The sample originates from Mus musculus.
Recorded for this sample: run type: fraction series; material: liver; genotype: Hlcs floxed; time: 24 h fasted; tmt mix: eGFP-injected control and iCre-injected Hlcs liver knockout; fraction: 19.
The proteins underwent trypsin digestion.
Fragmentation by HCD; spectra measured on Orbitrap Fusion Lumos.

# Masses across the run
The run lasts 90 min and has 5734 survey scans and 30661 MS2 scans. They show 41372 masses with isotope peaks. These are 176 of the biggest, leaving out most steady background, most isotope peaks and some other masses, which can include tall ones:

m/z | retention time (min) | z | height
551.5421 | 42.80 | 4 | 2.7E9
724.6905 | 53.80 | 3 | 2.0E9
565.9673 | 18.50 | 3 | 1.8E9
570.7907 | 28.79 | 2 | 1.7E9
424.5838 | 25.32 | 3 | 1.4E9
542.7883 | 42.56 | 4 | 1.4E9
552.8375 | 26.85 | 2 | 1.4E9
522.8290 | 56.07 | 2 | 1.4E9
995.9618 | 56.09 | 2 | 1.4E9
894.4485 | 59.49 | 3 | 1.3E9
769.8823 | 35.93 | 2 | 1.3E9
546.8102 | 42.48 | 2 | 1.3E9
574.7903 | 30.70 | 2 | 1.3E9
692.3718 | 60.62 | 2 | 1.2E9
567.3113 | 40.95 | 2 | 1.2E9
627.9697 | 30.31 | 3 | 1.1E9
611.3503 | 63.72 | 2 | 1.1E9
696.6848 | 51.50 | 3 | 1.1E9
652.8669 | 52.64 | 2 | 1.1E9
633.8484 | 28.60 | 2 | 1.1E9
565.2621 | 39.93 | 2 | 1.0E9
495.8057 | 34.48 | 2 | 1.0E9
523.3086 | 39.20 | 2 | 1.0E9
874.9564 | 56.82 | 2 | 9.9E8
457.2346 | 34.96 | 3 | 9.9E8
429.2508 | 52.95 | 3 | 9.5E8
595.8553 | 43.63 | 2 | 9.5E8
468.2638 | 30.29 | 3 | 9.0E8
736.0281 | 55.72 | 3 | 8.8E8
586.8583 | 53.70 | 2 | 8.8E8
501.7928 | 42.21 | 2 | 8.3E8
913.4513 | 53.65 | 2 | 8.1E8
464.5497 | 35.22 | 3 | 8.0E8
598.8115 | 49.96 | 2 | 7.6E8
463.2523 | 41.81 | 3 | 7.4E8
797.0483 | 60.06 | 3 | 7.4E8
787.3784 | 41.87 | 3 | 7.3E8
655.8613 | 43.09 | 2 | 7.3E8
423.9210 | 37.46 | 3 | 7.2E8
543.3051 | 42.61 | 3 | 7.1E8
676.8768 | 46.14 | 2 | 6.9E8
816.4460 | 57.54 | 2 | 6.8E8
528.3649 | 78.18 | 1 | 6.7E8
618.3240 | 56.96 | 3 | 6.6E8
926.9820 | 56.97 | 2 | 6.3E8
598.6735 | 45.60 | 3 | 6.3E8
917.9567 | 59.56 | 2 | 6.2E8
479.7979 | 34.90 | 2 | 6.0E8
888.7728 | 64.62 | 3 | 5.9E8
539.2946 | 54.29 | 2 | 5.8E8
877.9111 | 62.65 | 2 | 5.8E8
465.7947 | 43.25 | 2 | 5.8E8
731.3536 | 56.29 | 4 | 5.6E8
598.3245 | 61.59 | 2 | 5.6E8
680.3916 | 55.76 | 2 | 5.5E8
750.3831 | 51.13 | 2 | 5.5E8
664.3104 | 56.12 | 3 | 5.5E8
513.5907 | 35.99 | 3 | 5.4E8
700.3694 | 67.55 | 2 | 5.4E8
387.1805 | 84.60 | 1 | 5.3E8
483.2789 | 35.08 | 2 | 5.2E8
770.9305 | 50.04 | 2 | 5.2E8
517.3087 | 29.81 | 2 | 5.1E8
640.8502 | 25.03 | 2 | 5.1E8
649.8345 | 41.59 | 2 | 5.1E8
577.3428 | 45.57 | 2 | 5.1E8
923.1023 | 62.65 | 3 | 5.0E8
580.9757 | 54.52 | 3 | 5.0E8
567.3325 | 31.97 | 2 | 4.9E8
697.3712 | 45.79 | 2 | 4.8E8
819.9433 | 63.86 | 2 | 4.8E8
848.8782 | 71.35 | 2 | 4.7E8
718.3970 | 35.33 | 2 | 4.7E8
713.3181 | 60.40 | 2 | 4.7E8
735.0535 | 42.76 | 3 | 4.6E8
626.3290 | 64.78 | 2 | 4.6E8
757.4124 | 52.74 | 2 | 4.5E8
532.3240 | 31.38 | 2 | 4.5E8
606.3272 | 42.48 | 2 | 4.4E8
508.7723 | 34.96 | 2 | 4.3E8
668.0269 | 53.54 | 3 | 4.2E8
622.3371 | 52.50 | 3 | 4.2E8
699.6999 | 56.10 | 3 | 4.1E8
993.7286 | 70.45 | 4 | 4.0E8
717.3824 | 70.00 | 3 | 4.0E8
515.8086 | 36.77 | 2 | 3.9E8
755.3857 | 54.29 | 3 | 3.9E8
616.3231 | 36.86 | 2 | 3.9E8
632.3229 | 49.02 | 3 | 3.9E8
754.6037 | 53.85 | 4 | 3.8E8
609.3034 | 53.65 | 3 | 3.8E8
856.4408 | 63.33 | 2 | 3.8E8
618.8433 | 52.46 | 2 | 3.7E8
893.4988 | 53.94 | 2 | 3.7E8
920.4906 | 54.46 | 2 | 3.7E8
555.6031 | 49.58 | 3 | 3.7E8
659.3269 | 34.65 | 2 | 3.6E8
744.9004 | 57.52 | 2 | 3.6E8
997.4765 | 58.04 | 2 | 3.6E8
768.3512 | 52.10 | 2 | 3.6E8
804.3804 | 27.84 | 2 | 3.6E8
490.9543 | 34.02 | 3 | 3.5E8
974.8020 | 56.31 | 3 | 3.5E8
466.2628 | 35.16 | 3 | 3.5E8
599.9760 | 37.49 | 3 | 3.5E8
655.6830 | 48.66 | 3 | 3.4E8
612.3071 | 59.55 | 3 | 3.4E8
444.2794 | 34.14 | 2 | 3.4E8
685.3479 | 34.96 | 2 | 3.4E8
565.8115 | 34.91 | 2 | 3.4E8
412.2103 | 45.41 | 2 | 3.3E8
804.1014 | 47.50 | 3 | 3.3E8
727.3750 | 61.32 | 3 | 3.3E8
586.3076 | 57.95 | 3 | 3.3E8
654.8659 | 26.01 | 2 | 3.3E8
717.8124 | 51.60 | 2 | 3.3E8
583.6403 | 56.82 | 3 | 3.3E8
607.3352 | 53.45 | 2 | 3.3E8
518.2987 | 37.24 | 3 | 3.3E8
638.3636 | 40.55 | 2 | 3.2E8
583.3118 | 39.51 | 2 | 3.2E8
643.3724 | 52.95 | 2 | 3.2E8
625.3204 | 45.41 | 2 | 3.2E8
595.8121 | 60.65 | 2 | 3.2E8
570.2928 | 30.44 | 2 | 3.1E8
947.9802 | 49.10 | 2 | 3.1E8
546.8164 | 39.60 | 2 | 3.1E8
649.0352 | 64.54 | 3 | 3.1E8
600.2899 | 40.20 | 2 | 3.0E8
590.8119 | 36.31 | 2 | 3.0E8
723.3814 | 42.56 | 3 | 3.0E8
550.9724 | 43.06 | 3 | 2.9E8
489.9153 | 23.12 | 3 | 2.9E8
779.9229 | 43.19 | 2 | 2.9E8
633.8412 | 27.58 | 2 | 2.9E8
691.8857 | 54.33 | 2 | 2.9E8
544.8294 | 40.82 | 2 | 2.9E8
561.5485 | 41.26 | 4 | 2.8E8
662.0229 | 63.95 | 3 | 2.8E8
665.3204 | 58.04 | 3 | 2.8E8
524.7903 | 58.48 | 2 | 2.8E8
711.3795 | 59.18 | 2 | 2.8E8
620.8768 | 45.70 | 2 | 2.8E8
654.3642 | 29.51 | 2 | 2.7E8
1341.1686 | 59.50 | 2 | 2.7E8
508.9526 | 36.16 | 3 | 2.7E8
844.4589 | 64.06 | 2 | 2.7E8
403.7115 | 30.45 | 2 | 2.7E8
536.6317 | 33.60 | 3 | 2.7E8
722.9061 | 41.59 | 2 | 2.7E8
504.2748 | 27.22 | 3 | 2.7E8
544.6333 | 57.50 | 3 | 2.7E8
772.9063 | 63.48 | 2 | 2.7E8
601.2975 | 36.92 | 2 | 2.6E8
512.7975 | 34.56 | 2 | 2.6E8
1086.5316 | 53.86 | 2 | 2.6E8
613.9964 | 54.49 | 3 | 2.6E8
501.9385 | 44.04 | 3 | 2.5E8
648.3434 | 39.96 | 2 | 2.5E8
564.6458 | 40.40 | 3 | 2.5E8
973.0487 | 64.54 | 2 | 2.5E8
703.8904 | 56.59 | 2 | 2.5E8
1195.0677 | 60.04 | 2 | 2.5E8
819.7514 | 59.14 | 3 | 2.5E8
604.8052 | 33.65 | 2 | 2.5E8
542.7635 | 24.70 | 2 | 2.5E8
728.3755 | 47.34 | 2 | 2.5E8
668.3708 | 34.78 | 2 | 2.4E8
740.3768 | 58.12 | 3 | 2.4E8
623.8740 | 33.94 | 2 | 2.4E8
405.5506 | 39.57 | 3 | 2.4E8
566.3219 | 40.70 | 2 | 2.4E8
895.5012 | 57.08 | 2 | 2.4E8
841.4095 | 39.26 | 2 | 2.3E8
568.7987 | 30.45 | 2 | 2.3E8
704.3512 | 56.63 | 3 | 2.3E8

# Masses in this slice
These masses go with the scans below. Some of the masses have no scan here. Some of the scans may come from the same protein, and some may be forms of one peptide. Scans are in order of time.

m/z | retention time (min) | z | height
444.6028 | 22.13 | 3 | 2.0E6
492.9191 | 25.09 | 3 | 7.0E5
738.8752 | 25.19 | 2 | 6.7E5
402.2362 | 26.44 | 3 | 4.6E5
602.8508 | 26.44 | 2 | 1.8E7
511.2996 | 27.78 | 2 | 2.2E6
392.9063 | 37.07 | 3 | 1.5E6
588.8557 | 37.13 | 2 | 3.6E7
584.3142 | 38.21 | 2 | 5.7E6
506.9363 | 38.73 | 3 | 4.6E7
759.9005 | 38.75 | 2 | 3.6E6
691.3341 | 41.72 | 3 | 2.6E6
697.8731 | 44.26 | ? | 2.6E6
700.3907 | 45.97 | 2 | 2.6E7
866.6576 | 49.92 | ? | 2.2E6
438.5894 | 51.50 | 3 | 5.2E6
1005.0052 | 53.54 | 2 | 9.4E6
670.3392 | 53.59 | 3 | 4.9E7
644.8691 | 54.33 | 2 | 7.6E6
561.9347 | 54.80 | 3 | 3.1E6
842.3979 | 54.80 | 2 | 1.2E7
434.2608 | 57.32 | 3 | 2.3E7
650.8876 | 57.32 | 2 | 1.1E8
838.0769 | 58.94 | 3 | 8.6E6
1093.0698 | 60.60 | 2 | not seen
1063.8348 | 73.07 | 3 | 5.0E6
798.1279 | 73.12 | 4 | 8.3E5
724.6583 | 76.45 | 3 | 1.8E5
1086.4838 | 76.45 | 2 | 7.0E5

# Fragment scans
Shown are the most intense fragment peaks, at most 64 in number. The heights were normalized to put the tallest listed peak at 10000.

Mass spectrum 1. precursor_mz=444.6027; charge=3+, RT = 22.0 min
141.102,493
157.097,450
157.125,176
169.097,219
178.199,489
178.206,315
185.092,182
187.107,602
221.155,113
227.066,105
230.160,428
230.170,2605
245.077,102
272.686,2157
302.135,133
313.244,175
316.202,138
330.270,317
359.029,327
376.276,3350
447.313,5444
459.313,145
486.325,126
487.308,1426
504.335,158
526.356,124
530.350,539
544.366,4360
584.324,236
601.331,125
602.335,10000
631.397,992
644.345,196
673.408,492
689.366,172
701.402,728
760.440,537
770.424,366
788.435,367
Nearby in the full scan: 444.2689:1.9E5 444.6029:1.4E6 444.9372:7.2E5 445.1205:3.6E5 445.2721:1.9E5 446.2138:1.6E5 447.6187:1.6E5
What it could be:
1. K(tmt)EDVSPAK(tmt) [90%]
From: Protein OS-9 (Os9, Q8K2C7)
Marked peaks:
int. PA-CO	141.102
int. SP-CO	157.097
int. PA	169.097
int. SP	185.092
int. VS	187.107
int. ED-H2O	227.066
tag ion	230.170
int. ED	245.077
y3++	272.686
int. DVS	302.135
y4++	316.202
a1	330.270
y1	376.276
y2	447.313
a2	459.313
b2	487.308
y3-H2O	526.356
y3	544.366
b3-H2O	584.324
b3	602.335
y4	631.397
a4	673.408
b4	701.402
a5	760.440
b5-H2O	770.424
b5	788.435

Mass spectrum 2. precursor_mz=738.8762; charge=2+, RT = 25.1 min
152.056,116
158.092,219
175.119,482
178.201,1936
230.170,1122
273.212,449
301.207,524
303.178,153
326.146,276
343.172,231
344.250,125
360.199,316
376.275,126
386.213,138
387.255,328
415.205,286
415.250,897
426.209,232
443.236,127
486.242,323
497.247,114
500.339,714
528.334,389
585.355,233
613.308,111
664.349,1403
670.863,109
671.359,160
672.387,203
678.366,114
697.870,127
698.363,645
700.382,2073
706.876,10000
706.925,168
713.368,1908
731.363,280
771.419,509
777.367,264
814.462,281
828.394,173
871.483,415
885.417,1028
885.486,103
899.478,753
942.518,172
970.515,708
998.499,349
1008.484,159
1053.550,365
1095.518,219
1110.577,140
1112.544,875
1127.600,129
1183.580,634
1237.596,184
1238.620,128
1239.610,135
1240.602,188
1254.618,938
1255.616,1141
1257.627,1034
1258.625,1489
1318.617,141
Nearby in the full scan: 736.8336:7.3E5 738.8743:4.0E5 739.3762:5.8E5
What it could be:
1. (tmt)-ANIGDAQAM(ox)GQR [99%]
From: Alanine aminotransferase 1 (Gpt, Q8QZR5)
Marked peaks:
y1-NH3	158.092
y1	175.119
tag ion	230.170
a1	273.212
b1	301.207
y2	303.178
y3-NH3	343.172
y3	360.199
a2	387.255
b2	415.250
y4-CH4SO	443.236
a3	500.339
b3	528.334
b4	585.355
a5	672.387
b5	700.382
p-CH4SO++	706.876
y7-CH4SO	713.368
b6	771.419
y7	777.367
y8-CH4SO	828.394
a7	871.483
y9-CH4SO	885.417
b7	899.478
a8	942.518
b8	970.515
y10-CH4SO	998.499
b9-CH4SO	1053.550
b10-CH4SO	1110.577
y11-CH4SO	1112.544

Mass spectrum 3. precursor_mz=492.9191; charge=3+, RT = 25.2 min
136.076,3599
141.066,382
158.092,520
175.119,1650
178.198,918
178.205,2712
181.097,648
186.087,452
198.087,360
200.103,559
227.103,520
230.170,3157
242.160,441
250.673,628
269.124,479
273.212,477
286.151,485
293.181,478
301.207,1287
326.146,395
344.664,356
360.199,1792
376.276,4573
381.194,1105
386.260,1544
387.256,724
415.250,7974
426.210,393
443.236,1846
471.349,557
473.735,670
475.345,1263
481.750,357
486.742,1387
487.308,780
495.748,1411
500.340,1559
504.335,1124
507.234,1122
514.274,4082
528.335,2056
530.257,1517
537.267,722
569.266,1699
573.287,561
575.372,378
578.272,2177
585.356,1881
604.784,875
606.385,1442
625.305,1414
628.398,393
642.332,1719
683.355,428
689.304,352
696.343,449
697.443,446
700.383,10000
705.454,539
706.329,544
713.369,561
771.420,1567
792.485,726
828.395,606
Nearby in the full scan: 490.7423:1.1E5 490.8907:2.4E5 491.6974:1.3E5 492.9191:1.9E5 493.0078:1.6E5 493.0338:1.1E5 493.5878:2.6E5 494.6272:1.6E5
Same neutral mass as scan 2, in a different charge state and at about the same time. The peaks in common include that scan's b1, b2, b3, b4, b5, b6, y1 and y3.
What it could be:
1. (tmt)-ANIGDAQAM(ox)GQR [99%]
From: Alanine aminotransferase 1 (Gpt, Q8QZR5)
Marked peaks:
y1-NH3	158.092
y1	175.119
int. GQ	186.087
int. AQ	200.103
tag ion	230.170
a1	273.212
y2-NH3	286.151
b1	301.207
y3	360.199
a2	387.256
b2	415.250
y4-CH4SO	443.236
a3	500.340
y4	507.234
y5-CH4SO	514.274
b3	528.335
y5	578.272
b4	585.356
y6-CH4SO	642.332
b5-NH3	683.355
y6-NH3	689.304
b5	700.383
y6	706.329
y7-CH4SO	713.369
b6	771.420
y8-CH4SO	828.395

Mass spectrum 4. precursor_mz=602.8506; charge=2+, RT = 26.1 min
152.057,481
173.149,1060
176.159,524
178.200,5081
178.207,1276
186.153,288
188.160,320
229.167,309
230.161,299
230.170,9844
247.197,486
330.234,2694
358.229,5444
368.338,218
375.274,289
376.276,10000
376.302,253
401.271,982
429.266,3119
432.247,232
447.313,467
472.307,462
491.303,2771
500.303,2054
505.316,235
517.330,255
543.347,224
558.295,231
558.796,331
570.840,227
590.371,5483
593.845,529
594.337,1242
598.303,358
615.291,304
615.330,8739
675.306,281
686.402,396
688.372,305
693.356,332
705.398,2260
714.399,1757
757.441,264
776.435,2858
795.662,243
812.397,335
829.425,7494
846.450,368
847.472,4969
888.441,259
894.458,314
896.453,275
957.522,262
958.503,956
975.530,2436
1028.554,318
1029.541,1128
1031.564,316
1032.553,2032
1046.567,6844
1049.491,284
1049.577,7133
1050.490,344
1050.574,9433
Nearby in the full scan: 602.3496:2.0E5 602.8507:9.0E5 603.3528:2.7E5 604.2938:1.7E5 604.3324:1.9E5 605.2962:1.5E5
What it could be:
1. (tmt)-QAADVDK(tmt) [99%]
From: Flavin reductase (NADPH) (Blvrb, Q923D2)
Marked peaks:
tag ion	230.170
a1	330.234
b1	358.229
y1	376.276
a2	401.271
b2	429.266
a3	472.307
y2	491.303
b3	500.303
y3	590.371
p-H2O++	593.845
p-NH3++	594.337
b4-NH3	598.303
b4	615.330
a5	686.402
y4-NH3	688.372
y4	705.398
b5	714.399
y5	776.435
b6-NH3	812.397
b6	829.425
y6	847.472

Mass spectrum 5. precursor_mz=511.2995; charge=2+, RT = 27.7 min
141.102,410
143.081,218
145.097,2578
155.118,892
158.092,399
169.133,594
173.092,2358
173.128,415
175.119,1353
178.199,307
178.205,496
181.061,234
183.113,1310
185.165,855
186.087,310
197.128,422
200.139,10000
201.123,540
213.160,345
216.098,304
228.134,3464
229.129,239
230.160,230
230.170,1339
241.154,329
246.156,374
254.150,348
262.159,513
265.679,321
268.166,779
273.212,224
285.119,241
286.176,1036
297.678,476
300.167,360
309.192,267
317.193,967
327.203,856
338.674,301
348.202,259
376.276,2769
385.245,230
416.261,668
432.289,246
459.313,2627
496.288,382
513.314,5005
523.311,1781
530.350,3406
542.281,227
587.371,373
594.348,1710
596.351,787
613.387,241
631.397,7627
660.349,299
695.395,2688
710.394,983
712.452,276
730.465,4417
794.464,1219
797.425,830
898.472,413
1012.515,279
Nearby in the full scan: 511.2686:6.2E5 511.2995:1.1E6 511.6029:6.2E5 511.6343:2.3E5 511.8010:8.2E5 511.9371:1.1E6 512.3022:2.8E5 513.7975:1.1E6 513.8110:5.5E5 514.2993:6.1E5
What it could be:
1. NIVTAM(ox)K(tmt) [99%]
From: Flavin reductase (NADPH) (Blvrb, Q923D2)
Marked peaks:
a2	200.139
b2	228.134
tag ion	230.170
b3-H2O	309.192
b3	327.203
y4++	348.202
y1	376.276
int. IVTA	385.245
y2-CH4SO	459.313
y2	523.311
y3-CH4SO	530.350
y3	594.348
y4-CH4SO	631.397
y4	695.395
y5-CH4SO	730.465
y5	794.464

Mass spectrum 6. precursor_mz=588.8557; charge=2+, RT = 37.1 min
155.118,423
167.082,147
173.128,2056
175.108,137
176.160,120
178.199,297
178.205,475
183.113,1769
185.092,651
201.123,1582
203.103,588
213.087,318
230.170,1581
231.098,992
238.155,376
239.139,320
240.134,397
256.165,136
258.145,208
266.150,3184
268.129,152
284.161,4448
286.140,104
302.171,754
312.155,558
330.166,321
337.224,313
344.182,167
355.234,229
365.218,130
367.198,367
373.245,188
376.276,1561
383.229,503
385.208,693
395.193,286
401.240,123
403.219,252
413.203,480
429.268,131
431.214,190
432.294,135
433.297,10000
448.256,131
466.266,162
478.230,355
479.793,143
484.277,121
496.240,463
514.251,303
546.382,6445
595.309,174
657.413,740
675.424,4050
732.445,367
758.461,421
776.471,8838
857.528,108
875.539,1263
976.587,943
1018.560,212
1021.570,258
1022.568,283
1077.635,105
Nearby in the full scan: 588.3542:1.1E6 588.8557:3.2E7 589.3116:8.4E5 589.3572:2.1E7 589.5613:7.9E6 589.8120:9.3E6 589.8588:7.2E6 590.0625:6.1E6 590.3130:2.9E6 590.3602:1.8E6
What it could be:
1. VTTVTEIGK(tmt) [99%]
From: Coatomer subunit alpha (Copa, Q8CIE6)
Marked peaks:
a2	173.128
int. TT-CO	175.108
b2-H2O	183.113
int. TT-H2O	185.092
b2	201.123
int. TT	203.103
int. TE-H2O	213.087
tag ion	230.170
int. TE	231.098
b3-H2O	284.161
b3	302.171
int. VTE-H2O	312.155
int. VTE	330.166
int. TEI	344.182
a4	373.245
y1	376.276
b4-H2O	383.229
b4	401.240
int. TTVT	403.219
y6-H2O++	429.268
int. TVTE	431.214
y2	433.297
y7-H2O++	479.793
b5-H2O	484.277
y3	546.382
y4-H2O	657.413
y4	675.424
y5-H2O	758.461
y5	776.471
y6-H2O	857.528
y6	875.539
y7	976.587
y8	1077.635

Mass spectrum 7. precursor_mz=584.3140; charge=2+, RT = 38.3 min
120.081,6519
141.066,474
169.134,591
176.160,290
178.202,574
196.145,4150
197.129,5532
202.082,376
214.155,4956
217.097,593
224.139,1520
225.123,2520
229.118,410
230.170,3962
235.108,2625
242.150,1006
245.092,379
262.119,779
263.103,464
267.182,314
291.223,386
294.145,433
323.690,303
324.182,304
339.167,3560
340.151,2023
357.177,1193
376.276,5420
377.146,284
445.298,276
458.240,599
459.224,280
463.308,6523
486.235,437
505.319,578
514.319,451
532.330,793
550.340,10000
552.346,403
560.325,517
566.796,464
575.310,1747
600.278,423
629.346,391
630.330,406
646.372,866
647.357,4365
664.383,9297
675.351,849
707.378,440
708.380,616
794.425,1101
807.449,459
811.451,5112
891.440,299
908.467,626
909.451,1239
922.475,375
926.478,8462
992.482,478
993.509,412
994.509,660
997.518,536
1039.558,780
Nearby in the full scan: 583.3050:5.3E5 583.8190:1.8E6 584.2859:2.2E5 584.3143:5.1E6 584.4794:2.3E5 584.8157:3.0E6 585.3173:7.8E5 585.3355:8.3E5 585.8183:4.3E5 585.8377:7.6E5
What it could be:
1. QLDFNSSK(tmt) [99%]
From: Coatomer subunit alpha (Copa, Q8CIE6)
Marked peaks:
imm F	120.081
int. NS	202.082
a2	214.155
b2-H2O	224.139
b2-NH3	225.123
int. LD	229.118
tag ion	230.170
int. DF-CO	235.108
b2	242.150
int. FN	262.119
int. DF	263.103
y4-H2O++	323.690
y4-NH3++	324.182
b3-H2O	339.167
b3-NH3	340.151
b3	357.177
y1	376.276
int. DFN	377.146
y2-H2O	445.298
y2	463.308
b4-H2O	486.235
y3-H2O	532.330
y3	550.340
p-H2O++	575.310
b5-H2O	600.278
y4-H2O	646.372
y4-NH3	647.357
y4	664.383
y5-NH3	794.425
y5	811.451
y6-H2O	908.467
y6-NH3	909.451
y6	926.478
y7	1039.558

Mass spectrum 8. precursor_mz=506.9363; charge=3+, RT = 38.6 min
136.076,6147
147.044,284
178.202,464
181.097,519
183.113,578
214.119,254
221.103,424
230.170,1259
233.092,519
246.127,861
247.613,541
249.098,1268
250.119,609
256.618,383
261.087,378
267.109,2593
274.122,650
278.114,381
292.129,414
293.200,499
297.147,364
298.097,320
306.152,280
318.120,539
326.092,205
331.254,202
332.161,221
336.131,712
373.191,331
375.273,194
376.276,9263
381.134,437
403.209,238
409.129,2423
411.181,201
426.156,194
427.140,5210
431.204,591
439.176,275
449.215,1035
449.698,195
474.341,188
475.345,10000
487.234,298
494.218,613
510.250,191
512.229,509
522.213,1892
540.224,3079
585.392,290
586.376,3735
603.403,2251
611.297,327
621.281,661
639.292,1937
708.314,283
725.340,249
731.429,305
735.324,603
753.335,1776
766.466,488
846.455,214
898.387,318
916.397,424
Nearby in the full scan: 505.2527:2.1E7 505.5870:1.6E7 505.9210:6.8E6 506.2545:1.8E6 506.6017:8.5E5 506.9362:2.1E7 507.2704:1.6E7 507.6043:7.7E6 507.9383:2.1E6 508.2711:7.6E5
What it could be:
1. EHC(cam)IVNYQVK(tmt) [99%]
From: Carboxymethylenebutenolidase homolog (Cmbl, Q8R1G2)
Marked peaks:
imm Y	136.076
int. VN	214.119
tag ion	230.170
int. C(cam)I-CO	246.127
b2-H2O	249.098
int. NY-CO	250.119
b2	267.109
int. C(cam)I	274.122
int. NY	278.114
int. YQ	292.129
int. HC(cam)	298.097
int. C(cam)IV	373.191
y1	376.276
b3-H2O	409.129
int. HC(cam)I	411.181
b3	427.140
b7-H2O++	449.698
y2	475.345
int. C(cam)IVN	487.234
int. HC(cam)IV	510.250
a4	512.229
b4-H2O	522.213
b4	540.224
y3-H2O	585.392
y3-NH3	586.376
y3	603.403
a5	611.297
b5-H2O	621.281
b5	639.292
a6	725.340
b6-H2O	735.324
b6	753.335
y4	766.466
b7-H2O	898.387
b7	916.397

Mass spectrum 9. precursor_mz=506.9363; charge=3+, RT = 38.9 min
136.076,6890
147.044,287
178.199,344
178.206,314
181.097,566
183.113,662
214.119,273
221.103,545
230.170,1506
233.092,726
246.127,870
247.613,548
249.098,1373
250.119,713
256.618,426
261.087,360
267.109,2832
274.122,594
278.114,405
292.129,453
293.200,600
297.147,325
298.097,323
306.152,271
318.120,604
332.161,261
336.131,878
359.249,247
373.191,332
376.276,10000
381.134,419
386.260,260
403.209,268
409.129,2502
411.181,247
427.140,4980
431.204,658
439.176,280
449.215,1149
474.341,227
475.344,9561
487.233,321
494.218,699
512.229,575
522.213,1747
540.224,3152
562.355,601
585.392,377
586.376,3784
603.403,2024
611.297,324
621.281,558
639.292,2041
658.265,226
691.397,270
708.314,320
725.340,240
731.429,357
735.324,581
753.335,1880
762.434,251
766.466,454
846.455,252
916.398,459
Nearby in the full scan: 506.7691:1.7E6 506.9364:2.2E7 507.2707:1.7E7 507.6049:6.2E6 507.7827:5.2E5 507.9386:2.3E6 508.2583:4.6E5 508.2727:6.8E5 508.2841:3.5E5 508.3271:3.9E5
The same precursor as scan 8 and at about the same time. The peaks in common include that scan's b4, b5, b6, b7, y1, y2, y3 and y4.
What it could be:
1. EHC(cam)IVNYQVK(tmt) [99%]
From: Carboxymethylenebutenolidase homolog (Cmbl, Q8R1G2)
Marked peaks:
imm Y	136.076
int. VN	214.119
tag ion	230.170
int. C(cam)I-CO	246.127
b2-H2O	249.098
int. NY-CO	250.119
b2	267.109
int. C(cam)I	274.122
int. NY	278.114
int. YQ	292.129
int. HC(cam)	298.097
y1-NH3	359.249
int. C(cam)IV	373.191
y1	376.276
b3-H2O	409.129
int. HC(cam)I	411.181
b3	427.140
y2	475.344
int. C(cam)IVN	487.233
a4	512.229
b4-H2O	522.213
b4	540.224
y3-H2O	585.392
y3-NH3	586.376
y3	603.403
a5	611.297
b5-H2O	621.281
b5	639.292
a6	725.340
b6-H2O	735.324
b6	753.335
y4	766.466
b7	916.398

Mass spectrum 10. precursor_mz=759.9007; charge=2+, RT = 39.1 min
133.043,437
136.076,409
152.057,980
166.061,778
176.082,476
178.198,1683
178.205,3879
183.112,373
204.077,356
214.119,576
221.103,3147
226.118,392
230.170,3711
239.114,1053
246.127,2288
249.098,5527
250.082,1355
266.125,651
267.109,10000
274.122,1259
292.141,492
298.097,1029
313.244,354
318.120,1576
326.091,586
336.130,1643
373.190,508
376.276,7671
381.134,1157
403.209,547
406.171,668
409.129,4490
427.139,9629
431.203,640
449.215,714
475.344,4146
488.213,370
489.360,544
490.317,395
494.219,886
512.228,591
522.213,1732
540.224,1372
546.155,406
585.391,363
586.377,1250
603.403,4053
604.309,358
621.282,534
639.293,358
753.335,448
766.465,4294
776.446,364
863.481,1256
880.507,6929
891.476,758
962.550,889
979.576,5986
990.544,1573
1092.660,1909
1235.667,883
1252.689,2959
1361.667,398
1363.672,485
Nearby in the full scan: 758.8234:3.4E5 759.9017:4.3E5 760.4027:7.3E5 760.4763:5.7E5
The same neutral mass as scan 8, in a different charge state and at about the same time. Shared peaks include scan 8's b3, b4, b5, b6, y1, y2, y3 and y4.
What it could be:
1. EHC(cam)IVNYQVK(tmt) [99%]
From: Carboxymethylenebutenolidase homolog (Cmbl, Q8R1G2)
Marked peaks:
imm C(cam)	133.043
imm Y	136.076
int. VN	214.119
tag ion	230.170
a2	239.114
int. C(cam)I-CO	246.127
b2-H2O	249.098
b2	267.109
int. C(cam)I	274.122
int. HC(cam)	298.097
int. C(cam)IV	373.190
y1	376.276
int. NYQ	406.171
b3-H2O	409.129
b3	427.139
y2	475.344
a4	512.228
b4-H2O	522.213
b4	540.224
y3-H2O	585.391
y3-NH3	586.377
y3	603.403
b5-H2O	621.282
b5	639.293
b6	753.335
y4	766.465
y5-NH3	863.481
y5	880.507
y6-NH3	962.550
y6	979.576
y7	1092.660
y8-NH3	1235.667
y8	1252.689

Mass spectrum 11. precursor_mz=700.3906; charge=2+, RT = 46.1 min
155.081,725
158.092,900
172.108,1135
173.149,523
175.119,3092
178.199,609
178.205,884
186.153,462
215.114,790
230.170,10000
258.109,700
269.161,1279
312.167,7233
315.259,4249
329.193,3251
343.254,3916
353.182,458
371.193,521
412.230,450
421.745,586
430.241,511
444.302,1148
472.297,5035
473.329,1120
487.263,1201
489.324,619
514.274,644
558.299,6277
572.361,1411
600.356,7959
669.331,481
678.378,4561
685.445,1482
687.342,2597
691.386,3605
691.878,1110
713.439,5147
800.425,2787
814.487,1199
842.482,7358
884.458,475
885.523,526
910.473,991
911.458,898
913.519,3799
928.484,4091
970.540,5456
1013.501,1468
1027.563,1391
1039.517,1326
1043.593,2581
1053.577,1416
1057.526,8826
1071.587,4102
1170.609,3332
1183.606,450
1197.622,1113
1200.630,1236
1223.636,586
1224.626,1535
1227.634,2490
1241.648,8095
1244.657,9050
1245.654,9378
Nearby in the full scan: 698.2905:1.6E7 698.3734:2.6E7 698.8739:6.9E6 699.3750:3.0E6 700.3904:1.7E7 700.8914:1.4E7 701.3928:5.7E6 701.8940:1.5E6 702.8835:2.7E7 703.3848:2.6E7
What it could be:
1. (tmt)-IEQIEAGTPGR [99%]
From: Thioredoxin reductase 1, cytoplasmic (Txnrd1, Q9JMH6)
Marked peaks:
int. PG	155.081
y1-NH3	158.092
y1	175.119
y2-NH3	215.114
tag ion	230.170
int. EQ	258.109
y3-NH3	312.167
a1	315.259
y3	329.193
b1	343.254
int. EQI-H2O	353.182
int. EQI	371.193
y4-H2O	412.230
y4	430.241
a2	444.302
b2	472.297
y5	487.263
y6	558.299
a3	572.361
b3	600.356
y7-H2O	669.331
a4	685.445
y7	687.342
p-H2O++	691.386
p-NH3++	691.878
b4	713.439
y8	800.425
a5	814.487
b5	842.482
a6	885.523
y9-H2O	910.473
y9-NH3	911.458
b6	913.519
y9	928.484
b7	970.540
y10-H2O	1039.517
a8	1043.593
b8-H2O	1053.577
y10	1057.526
b8	1071.587

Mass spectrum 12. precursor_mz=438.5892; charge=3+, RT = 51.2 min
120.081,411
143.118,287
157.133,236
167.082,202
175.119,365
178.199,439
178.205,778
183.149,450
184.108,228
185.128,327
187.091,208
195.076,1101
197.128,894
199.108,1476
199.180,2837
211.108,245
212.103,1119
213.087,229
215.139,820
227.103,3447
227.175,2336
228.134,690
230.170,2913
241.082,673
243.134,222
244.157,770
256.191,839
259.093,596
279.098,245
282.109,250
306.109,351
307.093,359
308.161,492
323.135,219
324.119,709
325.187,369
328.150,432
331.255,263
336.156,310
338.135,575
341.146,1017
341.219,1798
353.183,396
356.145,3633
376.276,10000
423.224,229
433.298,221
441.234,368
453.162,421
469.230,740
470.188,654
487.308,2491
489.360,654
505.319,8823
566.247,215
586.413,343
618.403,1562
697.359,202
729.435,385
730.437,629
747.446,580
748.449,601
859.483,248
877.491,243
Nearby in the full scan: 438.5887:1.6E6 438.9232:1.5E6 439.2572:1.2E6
What it could be:
1. ILNPEEIEK(tmt) [99%]
From: Proteasome subunit alpha type-7 (Psma7, Q9Z2U0)
Marked peaks:
int. NP-CO	184.108
int. PE-CO	199.108
a2	199.180
int. NP	212.103
int. EI-CO	215.139
int. PE	227.103
b2	227.175
int. LN	228.134
tag ion	230.170
int. EE-H2O	241.082
int. EI	243.134
y2-H2O++	244.157
int. EE	259.093
int. NPE-H2O	323.135
y6+++	325.187
int. PEE-H2O	338.135
int. NPE	341.146
b3	341.219
int. PEE	356.145
y1	376.276
int. PEEI	469.230
int. NPEE	470.188
y2-H2O	487.308
y2	505.319
y3	618.403
y4-H2O	729.435
y4	747.446

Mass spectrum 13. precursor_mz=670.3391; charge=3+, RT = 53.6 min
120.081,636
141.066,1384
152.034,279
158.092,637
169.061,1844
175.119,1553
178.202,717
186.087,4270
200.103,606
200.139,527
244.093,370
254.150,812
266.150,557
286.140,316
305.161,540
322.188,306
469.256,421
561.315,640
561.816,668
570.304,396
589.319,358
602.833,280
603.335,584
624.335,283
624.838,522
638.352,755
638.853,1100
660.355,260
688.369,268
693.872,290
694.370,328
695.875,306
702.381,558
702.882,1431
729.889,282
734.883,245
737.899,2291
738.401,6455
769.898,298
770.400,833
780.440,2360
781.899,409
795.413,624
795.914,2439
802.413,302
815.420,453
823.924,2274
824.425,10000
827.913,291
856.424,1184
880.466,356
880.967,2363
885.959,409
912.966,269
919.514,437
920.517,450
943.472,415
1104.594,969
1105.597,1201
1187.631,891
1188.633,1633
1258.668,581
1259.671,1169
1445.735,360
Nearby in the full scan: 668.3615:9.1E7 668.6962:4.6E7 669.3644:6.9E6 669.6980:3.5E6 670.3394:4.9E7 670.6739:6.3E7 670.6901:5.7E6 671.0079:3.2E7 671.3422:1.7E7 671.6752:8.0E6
What it could be:
1. ANIGDAQAM(ox)GQRPITFFR [90%]
From: Alanine aminotransferase 1 (Gpt, Q8QZR5)
Marked peaks:
imm F	120.081
a2	158.092
b2-NH3	169.061
y1	175.119
b2	186.087
int. GDA	244.093
int. IGD	286.140
y2-NH3	305.161
y2	322.188
y3	469.256
y9++	561.315
y9++ iso1	561.816
y4	570.304
y13-CH4SO++	737.899
y13++	769.898
y6	780.440
y7-NH3	919.514
y7-NH3 iso1	920.517
y9-NH3	1104.594
y9-NH3 iso1	1105.597

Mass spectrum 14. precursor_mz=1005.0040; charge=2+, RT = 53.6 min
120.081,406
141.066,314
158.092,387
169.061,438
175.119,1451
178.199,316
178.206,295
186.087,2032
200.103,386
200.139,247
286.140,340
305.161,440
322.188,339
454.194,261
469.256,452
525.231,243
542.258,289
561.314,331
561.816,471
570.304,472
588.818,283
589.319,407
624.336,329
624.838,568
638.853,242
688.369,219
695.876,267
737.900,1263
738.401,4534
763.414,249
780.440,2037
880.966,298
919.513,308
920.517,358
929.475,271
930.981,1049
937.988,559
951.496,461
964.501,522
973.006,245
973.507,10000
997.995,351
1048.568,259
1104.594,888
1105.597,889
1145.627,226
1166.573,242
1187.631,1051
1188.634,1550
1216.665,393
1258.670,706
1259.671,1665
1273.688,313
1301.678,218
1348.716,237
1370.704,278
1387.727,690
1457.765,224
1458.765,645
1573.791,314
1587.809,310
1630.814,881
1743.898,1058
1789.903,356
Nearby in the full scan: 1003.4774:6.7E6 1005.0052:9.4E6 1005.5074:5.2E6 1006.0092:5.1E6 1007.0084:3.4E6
Same neutral mass as scan 13, at another charge and at about the same time. The peaks in common include scan 13's b2, y1, y2, y3, y4, y6 and y9++.
What it could be:
1. ANIGDAQAM(ox)GQRPITFFR [90%]
From: Alanine aminotransferase 1 (Gpt, Q8QZR5)
Marked peaks:
imm F	120.081
a2	158.092
b2-NH3	169.061
y1	175.119
b2	186.087
int. IGD	286.140
y2-NH3	305.161
y2	322.188
b5-NH3	454.194
y3	469.256
b6-NH3	525.231
b6	542.258
y9++	561.314
y4	570.304
y6-NH3	763.414
y6	780.440
y7-NH3	919.513
y7-NH3 iso1	920.517
p-CH4SO++	973.006
y9-NH3	1104.594
y9-NH3 iso1	1105.597

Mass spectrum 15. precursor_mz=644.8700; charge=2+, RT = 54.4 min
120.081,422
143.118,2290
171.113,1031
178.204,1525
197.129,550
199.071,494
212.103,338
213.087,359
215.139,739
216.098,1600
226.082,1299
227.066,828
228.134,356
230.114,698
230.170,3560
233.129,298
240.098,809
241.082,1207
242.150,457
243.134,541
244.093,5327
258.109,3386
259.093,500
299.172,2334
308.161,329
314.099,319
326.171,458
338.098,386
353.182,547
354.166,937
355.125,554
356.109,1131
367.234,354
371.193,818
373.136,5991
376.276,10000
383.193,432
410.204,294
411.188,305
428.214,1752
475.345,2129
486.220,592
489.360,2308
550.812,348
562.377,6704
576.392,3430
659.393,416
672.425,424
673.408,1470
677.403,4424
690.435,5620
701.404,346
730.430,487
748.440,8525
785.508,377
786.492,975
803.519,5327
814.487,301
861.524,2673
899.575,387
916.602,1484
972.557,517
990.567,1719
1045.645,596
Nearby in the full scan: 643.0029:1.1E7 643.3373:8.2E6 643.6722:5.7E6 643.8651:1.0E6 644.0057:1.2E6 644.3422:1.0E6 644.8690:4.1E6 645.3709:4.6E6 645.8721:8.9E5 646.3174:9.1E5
What it could be:
1. GIQEIADSVK(tmt) [99%]
From: Pyruvate dehydrogenase protein X component, mitochondrial (Pdhx, Q8BKZ9)
Marked peaks:
a2	143.118
b2	171.113
int. EI-CO	215.139
int. QE-CO	230.114
tag ion	230.170
int. QE-H2O	240.098
int. IQ	242.150
int. EI	243.134
int. QE	258.109
b3	299.172
int. IQE-H2O	353.182
int. IQE	371.193
y1	376.276
b4-H2O	410.204
b4-NH3	411.188
b4	428.214
y2	475.345
y8-H2O++	550.812
y3	562.377
y4-H2O	659.393
y4	677.403
y5-H2O	730.430
y5	748.440
y6	861.524
y7-H2O	972.557
y7	990.567

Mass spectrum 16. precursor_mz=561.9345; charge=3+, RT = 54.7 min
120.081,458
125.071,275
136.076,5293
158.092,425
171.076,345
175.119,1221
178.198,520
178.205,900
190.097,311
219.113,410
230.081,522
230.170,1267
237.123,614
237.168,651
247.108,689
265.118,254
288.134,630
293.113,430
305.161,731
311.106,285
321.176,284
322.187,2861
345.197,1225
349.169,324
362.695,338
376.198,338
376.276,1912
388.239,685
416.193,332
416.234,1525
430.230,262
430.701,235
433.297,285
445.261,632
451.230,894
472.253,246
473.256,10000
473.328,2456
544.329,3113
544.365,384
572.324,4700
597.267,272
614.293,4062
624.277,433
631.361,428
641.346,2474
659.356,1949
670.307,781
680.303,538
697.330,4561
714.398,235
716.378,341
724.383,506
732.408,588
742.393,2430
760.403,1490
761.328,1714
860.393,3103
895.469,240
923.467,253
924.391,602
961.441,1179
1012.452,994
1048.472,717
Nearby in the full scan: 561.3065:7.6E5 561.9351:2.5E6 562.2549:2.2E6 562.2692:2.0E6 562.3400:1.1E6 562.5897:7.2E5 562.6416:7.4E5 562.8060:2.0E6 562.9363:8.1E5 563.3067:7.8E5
What it could be:
1. (tmt)-DAGVSTYM(ox)YEFR [99%]
From: Carboxylic ester hydrolase (Ces1b, D3Z5G7)
Marked peaks:
imm F	120.081
imm Y	136.076
y1-NH3	158.092
y1	175.119
tag ion	230.170
int. TY-CO	237.123
int. TY-H2O	247.108
int. TY	265.118
int. YE	293.113
y2-NH3	305.161
int. YM(ox)	311.106
y2	322.187
b1	345.197
a2	388.239
b2	416.234
a3	445.261
y3	451.230
b3	473.256
a4	544.329
b4	572.324
y4-NH3	597.267
y4	614.293
a5	631.361
b5-H2O	641.346
b5	659.356
y11++	670.307
y5-CH4SO	697.330
a6	732.408
b6-H2O	742.393
b6	760.403
y5	761.328
y6-CH4SO	860.393
a7	895.469
b7	923.467
y6	924.391
y7-CH4SO	961.441
y8-CH4SO	1048.472

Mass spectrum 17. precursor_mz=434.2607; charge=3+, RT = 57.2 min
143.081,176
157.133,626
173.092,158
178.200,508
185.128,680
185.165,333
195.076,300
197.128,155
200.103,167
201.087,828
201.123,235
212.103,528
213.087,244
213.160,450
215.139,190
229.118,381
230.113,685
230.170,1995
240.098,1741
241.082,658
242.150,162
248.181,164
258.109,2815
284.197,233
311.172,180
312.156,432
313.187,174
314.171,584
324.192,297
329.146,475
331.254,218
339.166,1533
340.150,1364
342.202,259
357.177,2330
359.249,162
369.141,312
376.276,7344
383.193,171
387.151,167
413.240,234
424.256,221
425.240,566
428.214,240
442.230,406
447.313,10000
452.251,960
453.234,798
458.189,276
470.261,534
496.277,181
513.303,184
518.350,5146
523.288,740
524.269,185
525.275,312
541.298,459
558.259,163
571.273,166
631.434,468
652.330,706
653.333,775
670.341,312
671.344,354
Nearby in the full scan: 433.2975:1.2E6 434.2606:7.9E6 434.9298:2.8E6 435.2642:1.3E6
What it could be:
1. QEVLAELAAK(tmt) [99%]
From: Alanine aminotransferase 1 (Gpt, Q8QZR5)
Marked peaks:
int. AA	143.081
int. LA-CO	157.133
int. AE-CO	173.092
int. LA	185.128
int. VL-CO	185.165
int. AE	201.087
int. EV-CO	201.123
int. VL	213.160
int. EV	229.118
a2	230.113
tag ion	230.170
b2-H2O	240.098
b2-NH3	241.082
b2	258.109
int. VLA	284.197
int. LAE	314.171
int. EVL-H2O	324.192
b3-H2O	339.166
b3-NH3	340.150
int. EVL	342.202
b3	357.177
y1-NH3	359.249
y1	376.276
int. EVLA	413.240
y2	447.313
b4-H2O	452.251
b4-NH3	453.234
b4	470.261
a5	513.303
y3	518.350
b5-H2O	523.288
b5-NH3	524.269
b5	541.298
y4	631.434
b6-H2O	652.330
b6	670.341

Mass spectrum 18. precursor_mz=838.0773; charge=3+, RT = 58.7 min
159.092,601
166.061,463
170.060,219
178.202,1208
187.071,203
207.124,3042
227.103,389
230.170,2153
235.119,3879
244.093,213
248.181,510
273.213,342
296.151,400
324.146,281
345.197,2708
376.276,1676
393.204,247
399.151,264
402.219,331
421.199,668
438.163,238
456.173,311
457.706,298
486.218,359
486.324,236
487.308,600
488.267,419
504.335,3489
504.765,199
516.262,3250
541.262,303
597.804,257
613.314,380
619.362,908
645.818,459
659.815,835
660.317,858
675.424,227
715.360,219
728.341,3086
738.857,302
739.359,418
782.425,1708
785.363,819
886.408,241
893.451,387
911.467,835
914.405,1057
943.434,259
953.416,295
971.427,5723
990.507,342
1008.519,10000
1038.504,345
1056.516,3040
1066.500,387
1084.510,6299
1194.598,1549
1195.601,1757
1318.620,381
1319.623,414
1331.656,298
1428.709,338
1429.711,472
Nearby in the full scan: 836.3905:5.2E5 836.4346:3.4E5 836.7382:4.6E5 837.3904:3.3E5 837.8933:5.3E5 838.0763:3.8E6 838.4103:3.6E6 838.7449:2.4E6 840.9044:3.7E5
What it could be:
1. (tmt)-N(deam)GNPNGEGLPHWPEYDEK(tmt) [55%]
From: Carboxylic ester hydrolase (Ces1b, D3Z5G7), if the peptide is right
Marked peaks:
imm W	159.092
tag ion	230.170
int. GEG	244.093
b1	345.197
y1	376.276
b2	402.219
int. PHW	421.199
y2-H2O	487.308
a3	488.267
b3	516.262
b4	613.314
y9++	715.360
y13++	893.451
b8-NH3	953.416
b9-NH3	1066.500
y17++	1084.510
y7	1195.601
y9	1429.711

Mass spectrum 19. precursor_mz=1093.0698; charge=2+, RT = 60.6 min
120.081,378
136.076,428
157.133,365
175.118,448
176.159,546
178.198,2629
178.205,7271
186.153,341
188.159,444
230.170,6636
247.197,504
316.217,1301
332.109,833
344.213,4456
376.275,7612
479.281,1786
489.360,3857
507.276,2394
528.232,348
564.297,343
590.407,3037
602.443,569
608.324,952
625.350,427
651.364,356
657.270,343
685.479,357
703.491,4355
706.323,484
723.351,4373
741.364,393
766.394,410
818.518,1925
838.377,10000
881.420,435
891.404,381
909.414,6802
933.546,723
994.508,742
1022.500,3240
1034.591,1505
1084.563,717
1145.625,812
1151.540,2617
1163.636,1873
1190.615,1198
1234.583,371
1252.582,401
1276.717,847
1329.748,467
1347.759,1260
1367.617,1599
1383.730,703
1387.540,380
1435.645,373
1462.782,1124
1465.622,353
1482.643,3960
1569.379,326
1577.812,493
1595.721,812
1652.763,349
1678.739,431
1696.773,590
What it could be:
1. (tmt)-NYTDDAIETDDLTIK(tmt) [99%]
From: Proteasome subunit alpha type-7 (Psma7, Q9Z2U0)
Marked peaks:
imm Y	136.076
tag ion	230.170
a1	316.217
int. TDD	332.109
b1	344.213
y1	376.275
a2	479.281
y2	489.360
b2	507.276
y3	590.407
b3	608.324
y4-H2O	685.479
y4	703.491
b4-NH3	706.323
b4	723.351
y5	818.518
b5	838.377
a6	881.420
b6-H2O	891.404
b6	909.414
y6	933.546
a7	994.508
b7	1022.500
y7	1034.591
p-NH3++	1084.563
y8-H2O	1145.625
b8	1151.540
y8	1163.636
b9-H2O	1234.583
b9	1252.582
y9	1276.717
y10-H2O	1329.748
y10	1347.759
b10	1367.617
y11	1462.782
b11-NH3	1465.622
b11	1482.643
y12	1577.812
b12	1595.721
b13	1696.773

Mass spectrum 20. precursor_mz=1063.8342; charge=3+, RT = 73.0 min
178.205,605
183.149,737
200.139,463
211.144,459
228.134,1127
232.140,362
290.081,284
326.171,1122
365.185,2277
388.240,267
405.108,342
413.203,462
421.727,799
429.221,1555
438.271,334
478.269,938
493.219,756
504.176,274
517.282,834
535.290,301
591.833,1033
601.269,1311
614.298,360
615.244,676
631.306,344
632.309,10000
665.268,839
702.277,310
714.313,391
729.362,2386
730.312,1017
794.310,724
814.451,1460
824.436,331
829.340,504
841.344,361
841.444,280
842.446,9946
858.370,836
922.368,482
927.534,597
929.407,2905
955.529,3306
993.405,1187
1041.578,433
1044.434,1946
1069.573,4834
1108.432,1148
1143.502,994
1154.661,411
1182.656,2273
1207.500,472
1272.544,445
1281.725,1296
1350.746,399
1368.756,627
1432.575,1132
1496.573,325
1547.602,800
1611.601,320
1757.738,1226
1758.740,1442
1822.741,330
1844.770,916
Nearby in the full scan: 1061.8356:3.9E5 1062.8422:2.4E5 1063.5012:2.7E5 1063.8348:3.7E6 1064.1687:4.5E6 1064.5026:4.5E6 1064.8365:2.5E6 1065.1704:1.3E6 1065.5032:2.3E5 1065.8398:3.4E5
What it could be:
1. (tmt)-ASEDPLLNLVSPLDC(cam)EVDAQEGDNM(ox)GR [99%]
From: Probable aminopeptidase NPEPL1 (Npepl1, Q6NSR8)
Marked peaks:
int. PL-CO	183.149
int. LN-CO	200.139
int. PL	211.144
int. LN	228.134
y2	232.140
int. C(cam)E	290.081
int. DPL	326.171
b2	388.240
int. DC(cam)E	405.108
int. SPLD	413.203
y4-CH4SO	429.221
int. PLLN	438.271
y4	493.219
int. DC(cam)EV	504.176
b3	517.282
y6-CH4SO	601.269
b4-H2O	614.298
int. PLDC(cam)E	615.244
b4	632.309
y6	665.268
int. PLDC(cam)EV	714.313
b5	729.362
y7-CH4SO	730.312
y7	794.310
a6	814.451
b6-H2O	824.436
b6	842.446
y8-CH4SO	858.370
y8	922.368
a7	927.534
y9-CH4SO	929.407
b7	955.529
y9	993.405
a8	1041.578
y10-CH4SO	1044.434
b8	1069.573
y10	1108.432
y11-CH4SO	1143.502
a9	1154.661
b9	1182.656
y11	1207.500
y12-CH4SO	1272.544
b10	1281.725
b11-H2O	1350.746
b11	1368.756
y13-CH4SO	1432.575
y13	1496.573
y14-CH4SO	1547.602
y14	1611.601
y16-CH4SO	1757.738
y16-CH4SO iso1	1758.740
y17-CH4SO	1844.770

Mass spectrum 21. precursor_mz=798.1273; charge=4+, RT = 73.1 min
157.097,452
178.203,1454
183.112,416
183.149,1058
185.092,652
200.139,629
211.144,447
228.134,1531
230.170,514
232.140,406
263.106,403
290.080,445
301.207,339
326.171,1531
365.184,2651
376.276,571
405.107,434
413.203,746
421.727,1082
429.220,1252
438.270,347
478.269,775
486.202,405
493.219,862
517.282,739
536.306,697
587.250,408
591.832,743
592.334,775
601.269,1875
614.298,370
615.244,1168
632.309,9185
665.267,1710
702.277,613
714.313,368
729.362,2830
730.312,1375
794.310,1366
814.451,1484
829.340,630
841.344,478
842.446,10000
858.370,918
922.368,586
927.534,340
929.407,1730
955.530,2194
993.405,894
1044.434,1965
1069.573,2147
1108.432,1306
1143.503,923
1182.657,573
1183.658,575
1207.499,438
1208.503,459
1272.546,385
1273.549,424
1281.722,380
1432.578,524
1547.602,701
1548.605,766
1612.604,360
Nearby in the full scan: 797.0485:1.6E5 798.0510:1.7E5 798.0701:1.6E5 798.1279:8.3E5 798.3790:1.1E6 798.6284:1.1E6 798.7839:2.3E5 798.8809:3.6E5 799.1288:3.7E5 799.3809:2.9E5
Same neutral mass as scan 20, in a different charge state and at about the same time. Shared peaks include that scan's y2, y4, y6, y7, y8, y9, y10 and y11.
What it could be:
1. (tmt)-ASEDPLLNLVSPLDC(cam)EVDAQEGDNM(ox)GR [99%]
From: Probable aminopeptidase NPEPL1 (Npepl1, Q6NSR8)
Marked peaks:
int. SP-CO	157.097
int. PL-CO	183.149
int. SP	185.092
int. LN-CO	200.139
int. PL	211.144
int. LN	228.134
tag ion	230.170
y2	232.140
int. C(cam)E	290.080
b1	301.207
int. DPL	326.171
int. DC(cam)E	405.107
int. SPLD	413.203
y4-CH4SO	429.220
int. PLLN	438.270
int. PLDC(cam)	486.202
y4	493.219
b3	517.282
y6-CH4SO	601.269
b4-H2O	614.298
int. PLDC(cam)E	615.244
b4	632.309
y6	665.267
int. PLDC(cam)EV	714.313
b5	729.362
y7-CH4SO	730.312
y7	794.310
a6	814.451
b6	842.446
y8-CH4SO	858.370
y8	922.368
a7	927.534
y9-CH4SO	929.407
b7	955.530
y9	993.405
y10-CH4SO	1044.434
b8	1069.573
y10	1108.432
y11-CH4SO	1143.503
b9	1182.657
b9 iso1	1183.658
y11	1207.499
y11 iso1	1208.503
y12-CH4SO	1272.546
y12-CH4SO iso1	1273.549
b10	1281.722
y13-CH4SO	1432.578
y14-CH4SO	1547.602
y14-CH4SO iso1	1548.605

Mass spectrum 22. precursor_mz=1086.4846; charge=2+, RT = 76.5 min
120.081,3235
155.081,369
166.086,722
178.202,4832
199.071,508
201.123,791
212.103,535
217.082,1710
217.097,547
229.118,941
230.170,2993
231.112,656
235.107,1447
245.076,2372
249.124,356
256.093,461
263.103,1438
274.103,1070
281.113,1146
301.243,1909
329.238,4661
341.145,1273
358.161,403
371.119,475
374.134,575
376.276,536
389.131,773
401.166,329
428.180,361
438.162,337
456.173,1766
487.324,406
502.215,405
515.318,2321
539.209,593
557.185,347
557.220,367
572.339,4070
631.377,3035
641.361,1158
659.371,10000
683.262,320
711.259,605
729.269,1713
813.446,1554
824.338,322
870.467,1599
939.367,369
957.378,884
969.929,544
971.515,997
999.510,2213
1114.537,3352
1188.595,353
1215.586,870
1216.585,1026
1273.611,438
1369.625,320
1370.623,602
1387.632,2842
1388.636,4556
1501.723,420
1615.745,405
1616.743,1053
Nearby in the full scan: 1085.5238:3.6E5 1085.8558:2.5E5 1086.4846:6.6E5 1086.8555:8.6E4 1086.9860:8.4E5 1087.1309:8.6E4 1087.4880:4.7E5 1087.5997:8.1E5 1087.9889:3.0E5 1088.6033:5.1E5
What it could be:
1. (tmt)-VWGSPGGEDTGDLDEFDF [99%]
From: Protein OS-9 (Os9, Q8K2C7)
Marked peaks:
imm F	120.081
int. PG	155.081
y1	166.086
int. DT-H2O	199.071
int. DL-CO	201.123
int. PGG	212.103
int. DT	217.082
int. DL	229.118
tag ion	230.170
int. ED	245.076
int. DTG-H2O	256.093
y2-H2O	263.103
int. DTG	274.103
y2	281.113
a1	301.243
b1	329.238
int. PGGE	341.145
int. LDE	358.161
int. DTGD	389.131
int. GDLD	401.166
y3	428.180
int. PGGED	456.173
a2	487.324
b2	515.318
y4-H2O	539.209
y4	557.220
b3	572.339
a4	631.377
b4-H2O	641.361
b4	659.371
b6	813.446
b7	870.467
y8-H2O	939.367
y8	957.378
a8	971.515
b8	999.510
b9	1114.537
b10	1215.586
b10 iso1	1216.585
b12-H2O	1369.625
b12	1387.632
b12 iso1	1388.636
b14	1615.745

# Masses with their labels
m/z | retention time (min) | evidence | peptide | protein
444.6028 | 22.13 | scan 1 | K(tmt)EDVSPAK(tmt) | Os9
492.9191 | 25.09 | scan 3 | (tmt)-ANIGDAQAM(ox)GQR | Gpt
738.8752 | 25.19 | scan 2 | (tmt)-ANIGDAQAM(ox)GQR | Gpt
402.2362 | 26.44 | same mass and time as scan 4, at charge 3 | (tmt)-QAADVDK(tmt) | Blvrb
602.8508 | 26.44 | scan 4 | (tmt)-QAADVDK(tmt) | Blvrb
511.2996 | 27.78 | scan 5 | NIVTAM(ox)K(tmt) | Blvrb
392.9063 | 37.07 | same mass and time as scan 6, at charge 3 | VTTVTEIGK(tmt) | Copa
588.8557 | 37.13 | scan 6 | VTTVTEIGK(tmt) | Copa
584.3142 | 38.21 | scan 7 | QLDFNSSK(tmt) | Copa
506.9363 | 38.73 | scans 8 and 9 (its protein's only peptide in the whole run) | EHC(cam)IVNYQVK(tmt) | Cmbl (rests on one peptide)
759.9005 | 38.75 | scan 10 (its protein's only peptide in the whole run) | EHC(cam)IVNYQVK(tmt) | Cmbl (rests on one peptide)
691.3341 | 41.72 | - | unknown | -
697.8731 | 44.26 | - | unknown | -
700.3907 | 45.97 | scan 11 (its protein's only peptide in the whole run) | (tmt)-IEQIEAGTPGR | Txnrd1 (rests on one peptide)
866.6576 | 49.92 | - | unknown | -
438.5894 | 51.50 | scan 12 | ILNPEEIEK(tmt) | Psma7
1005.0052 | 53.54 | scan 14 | ANIGDAQAM(ox)GQRPITFFR | Gpt
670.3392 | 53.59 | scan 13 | ANIGDAQAM(ox)GQRPITFFR | Gpt
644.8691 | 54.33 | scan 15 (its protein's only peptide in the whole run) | GIQEIADSVK(tmt) | Pdhx (rests on one peptide)
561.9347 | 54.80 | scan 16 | (tmt)-DAGVSTYM(ox)YEFR | Ces1b
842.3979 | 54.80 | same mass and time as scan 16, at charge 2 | (tmt)-DAGVSTYM(ox)YEFR | Ces1b
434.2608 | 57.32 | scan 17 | QEVLAELAAK(tmt) | Gpt
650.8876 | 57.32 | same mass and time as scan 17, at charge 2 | QEVLAELAAK(tmt) | Gpt
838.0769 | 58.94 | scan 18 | (tmt)-N(deam)GNPNGEGLPHWPEYDEK(tmt) (uncertain) | Ces1b, if the peptide is right
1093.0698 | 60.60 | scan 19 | (tmt)-NYTDDAIETDDLTIK(tmt) | Psma7
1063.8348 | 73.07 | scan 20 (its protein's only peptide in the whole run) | (tmt)-ASEDPLLNLVSPLDC(cam)EVDAQEGDNM(ox)GR | Npepl1 (rests on one peptide)
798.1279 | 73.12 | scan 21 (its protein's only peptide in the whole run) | (tmt)-ASEDPLLNLVSPLDC(cam)EVDAQEGDNM(ox)GR | Npepl1 (rests on one peptide)
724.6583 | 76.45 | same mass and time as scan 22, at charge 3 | (tmt)-VWGSPGGEDTGDLDEFDF | Os9
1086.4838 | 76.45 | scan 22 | (tmt)-VWGSPGGEDTGDLDEFDF | Os9

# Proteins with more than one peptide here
- Scans 1 and 22: 2 peptides of Protein OS-9 (Os9, Q8K2C7). These scans cover residues 296-303 and 655-672 of its 672 residues.
- Scans 2, 3, 13, 14 and 17: 3 peptides of Alanine aminotransferase 1 (Gpt, Q8QZR5). These scans cover residues 66-83 and 380-389 of its 496 residues.
- Scans 4 and 5: 2 peptides of Flavin reductase (NADPH) (Blvrb, Q923D2). These scans cover residues 57-63 and 93-99 of its 206 residues.
- Scans 6 and 7: 2 peptides of Coatomer subunit alpha (Copa, Q8CIE6). These scans cover residues 343-350 and 1203-1211 of its 1224 residues.
- Scans 12 and 19: 2 peptides of Proteasome subunit alpha type-7 (Psma7, Q9Z2U0). These scans cover residues 175-189 and 219-227 of its 248 residues.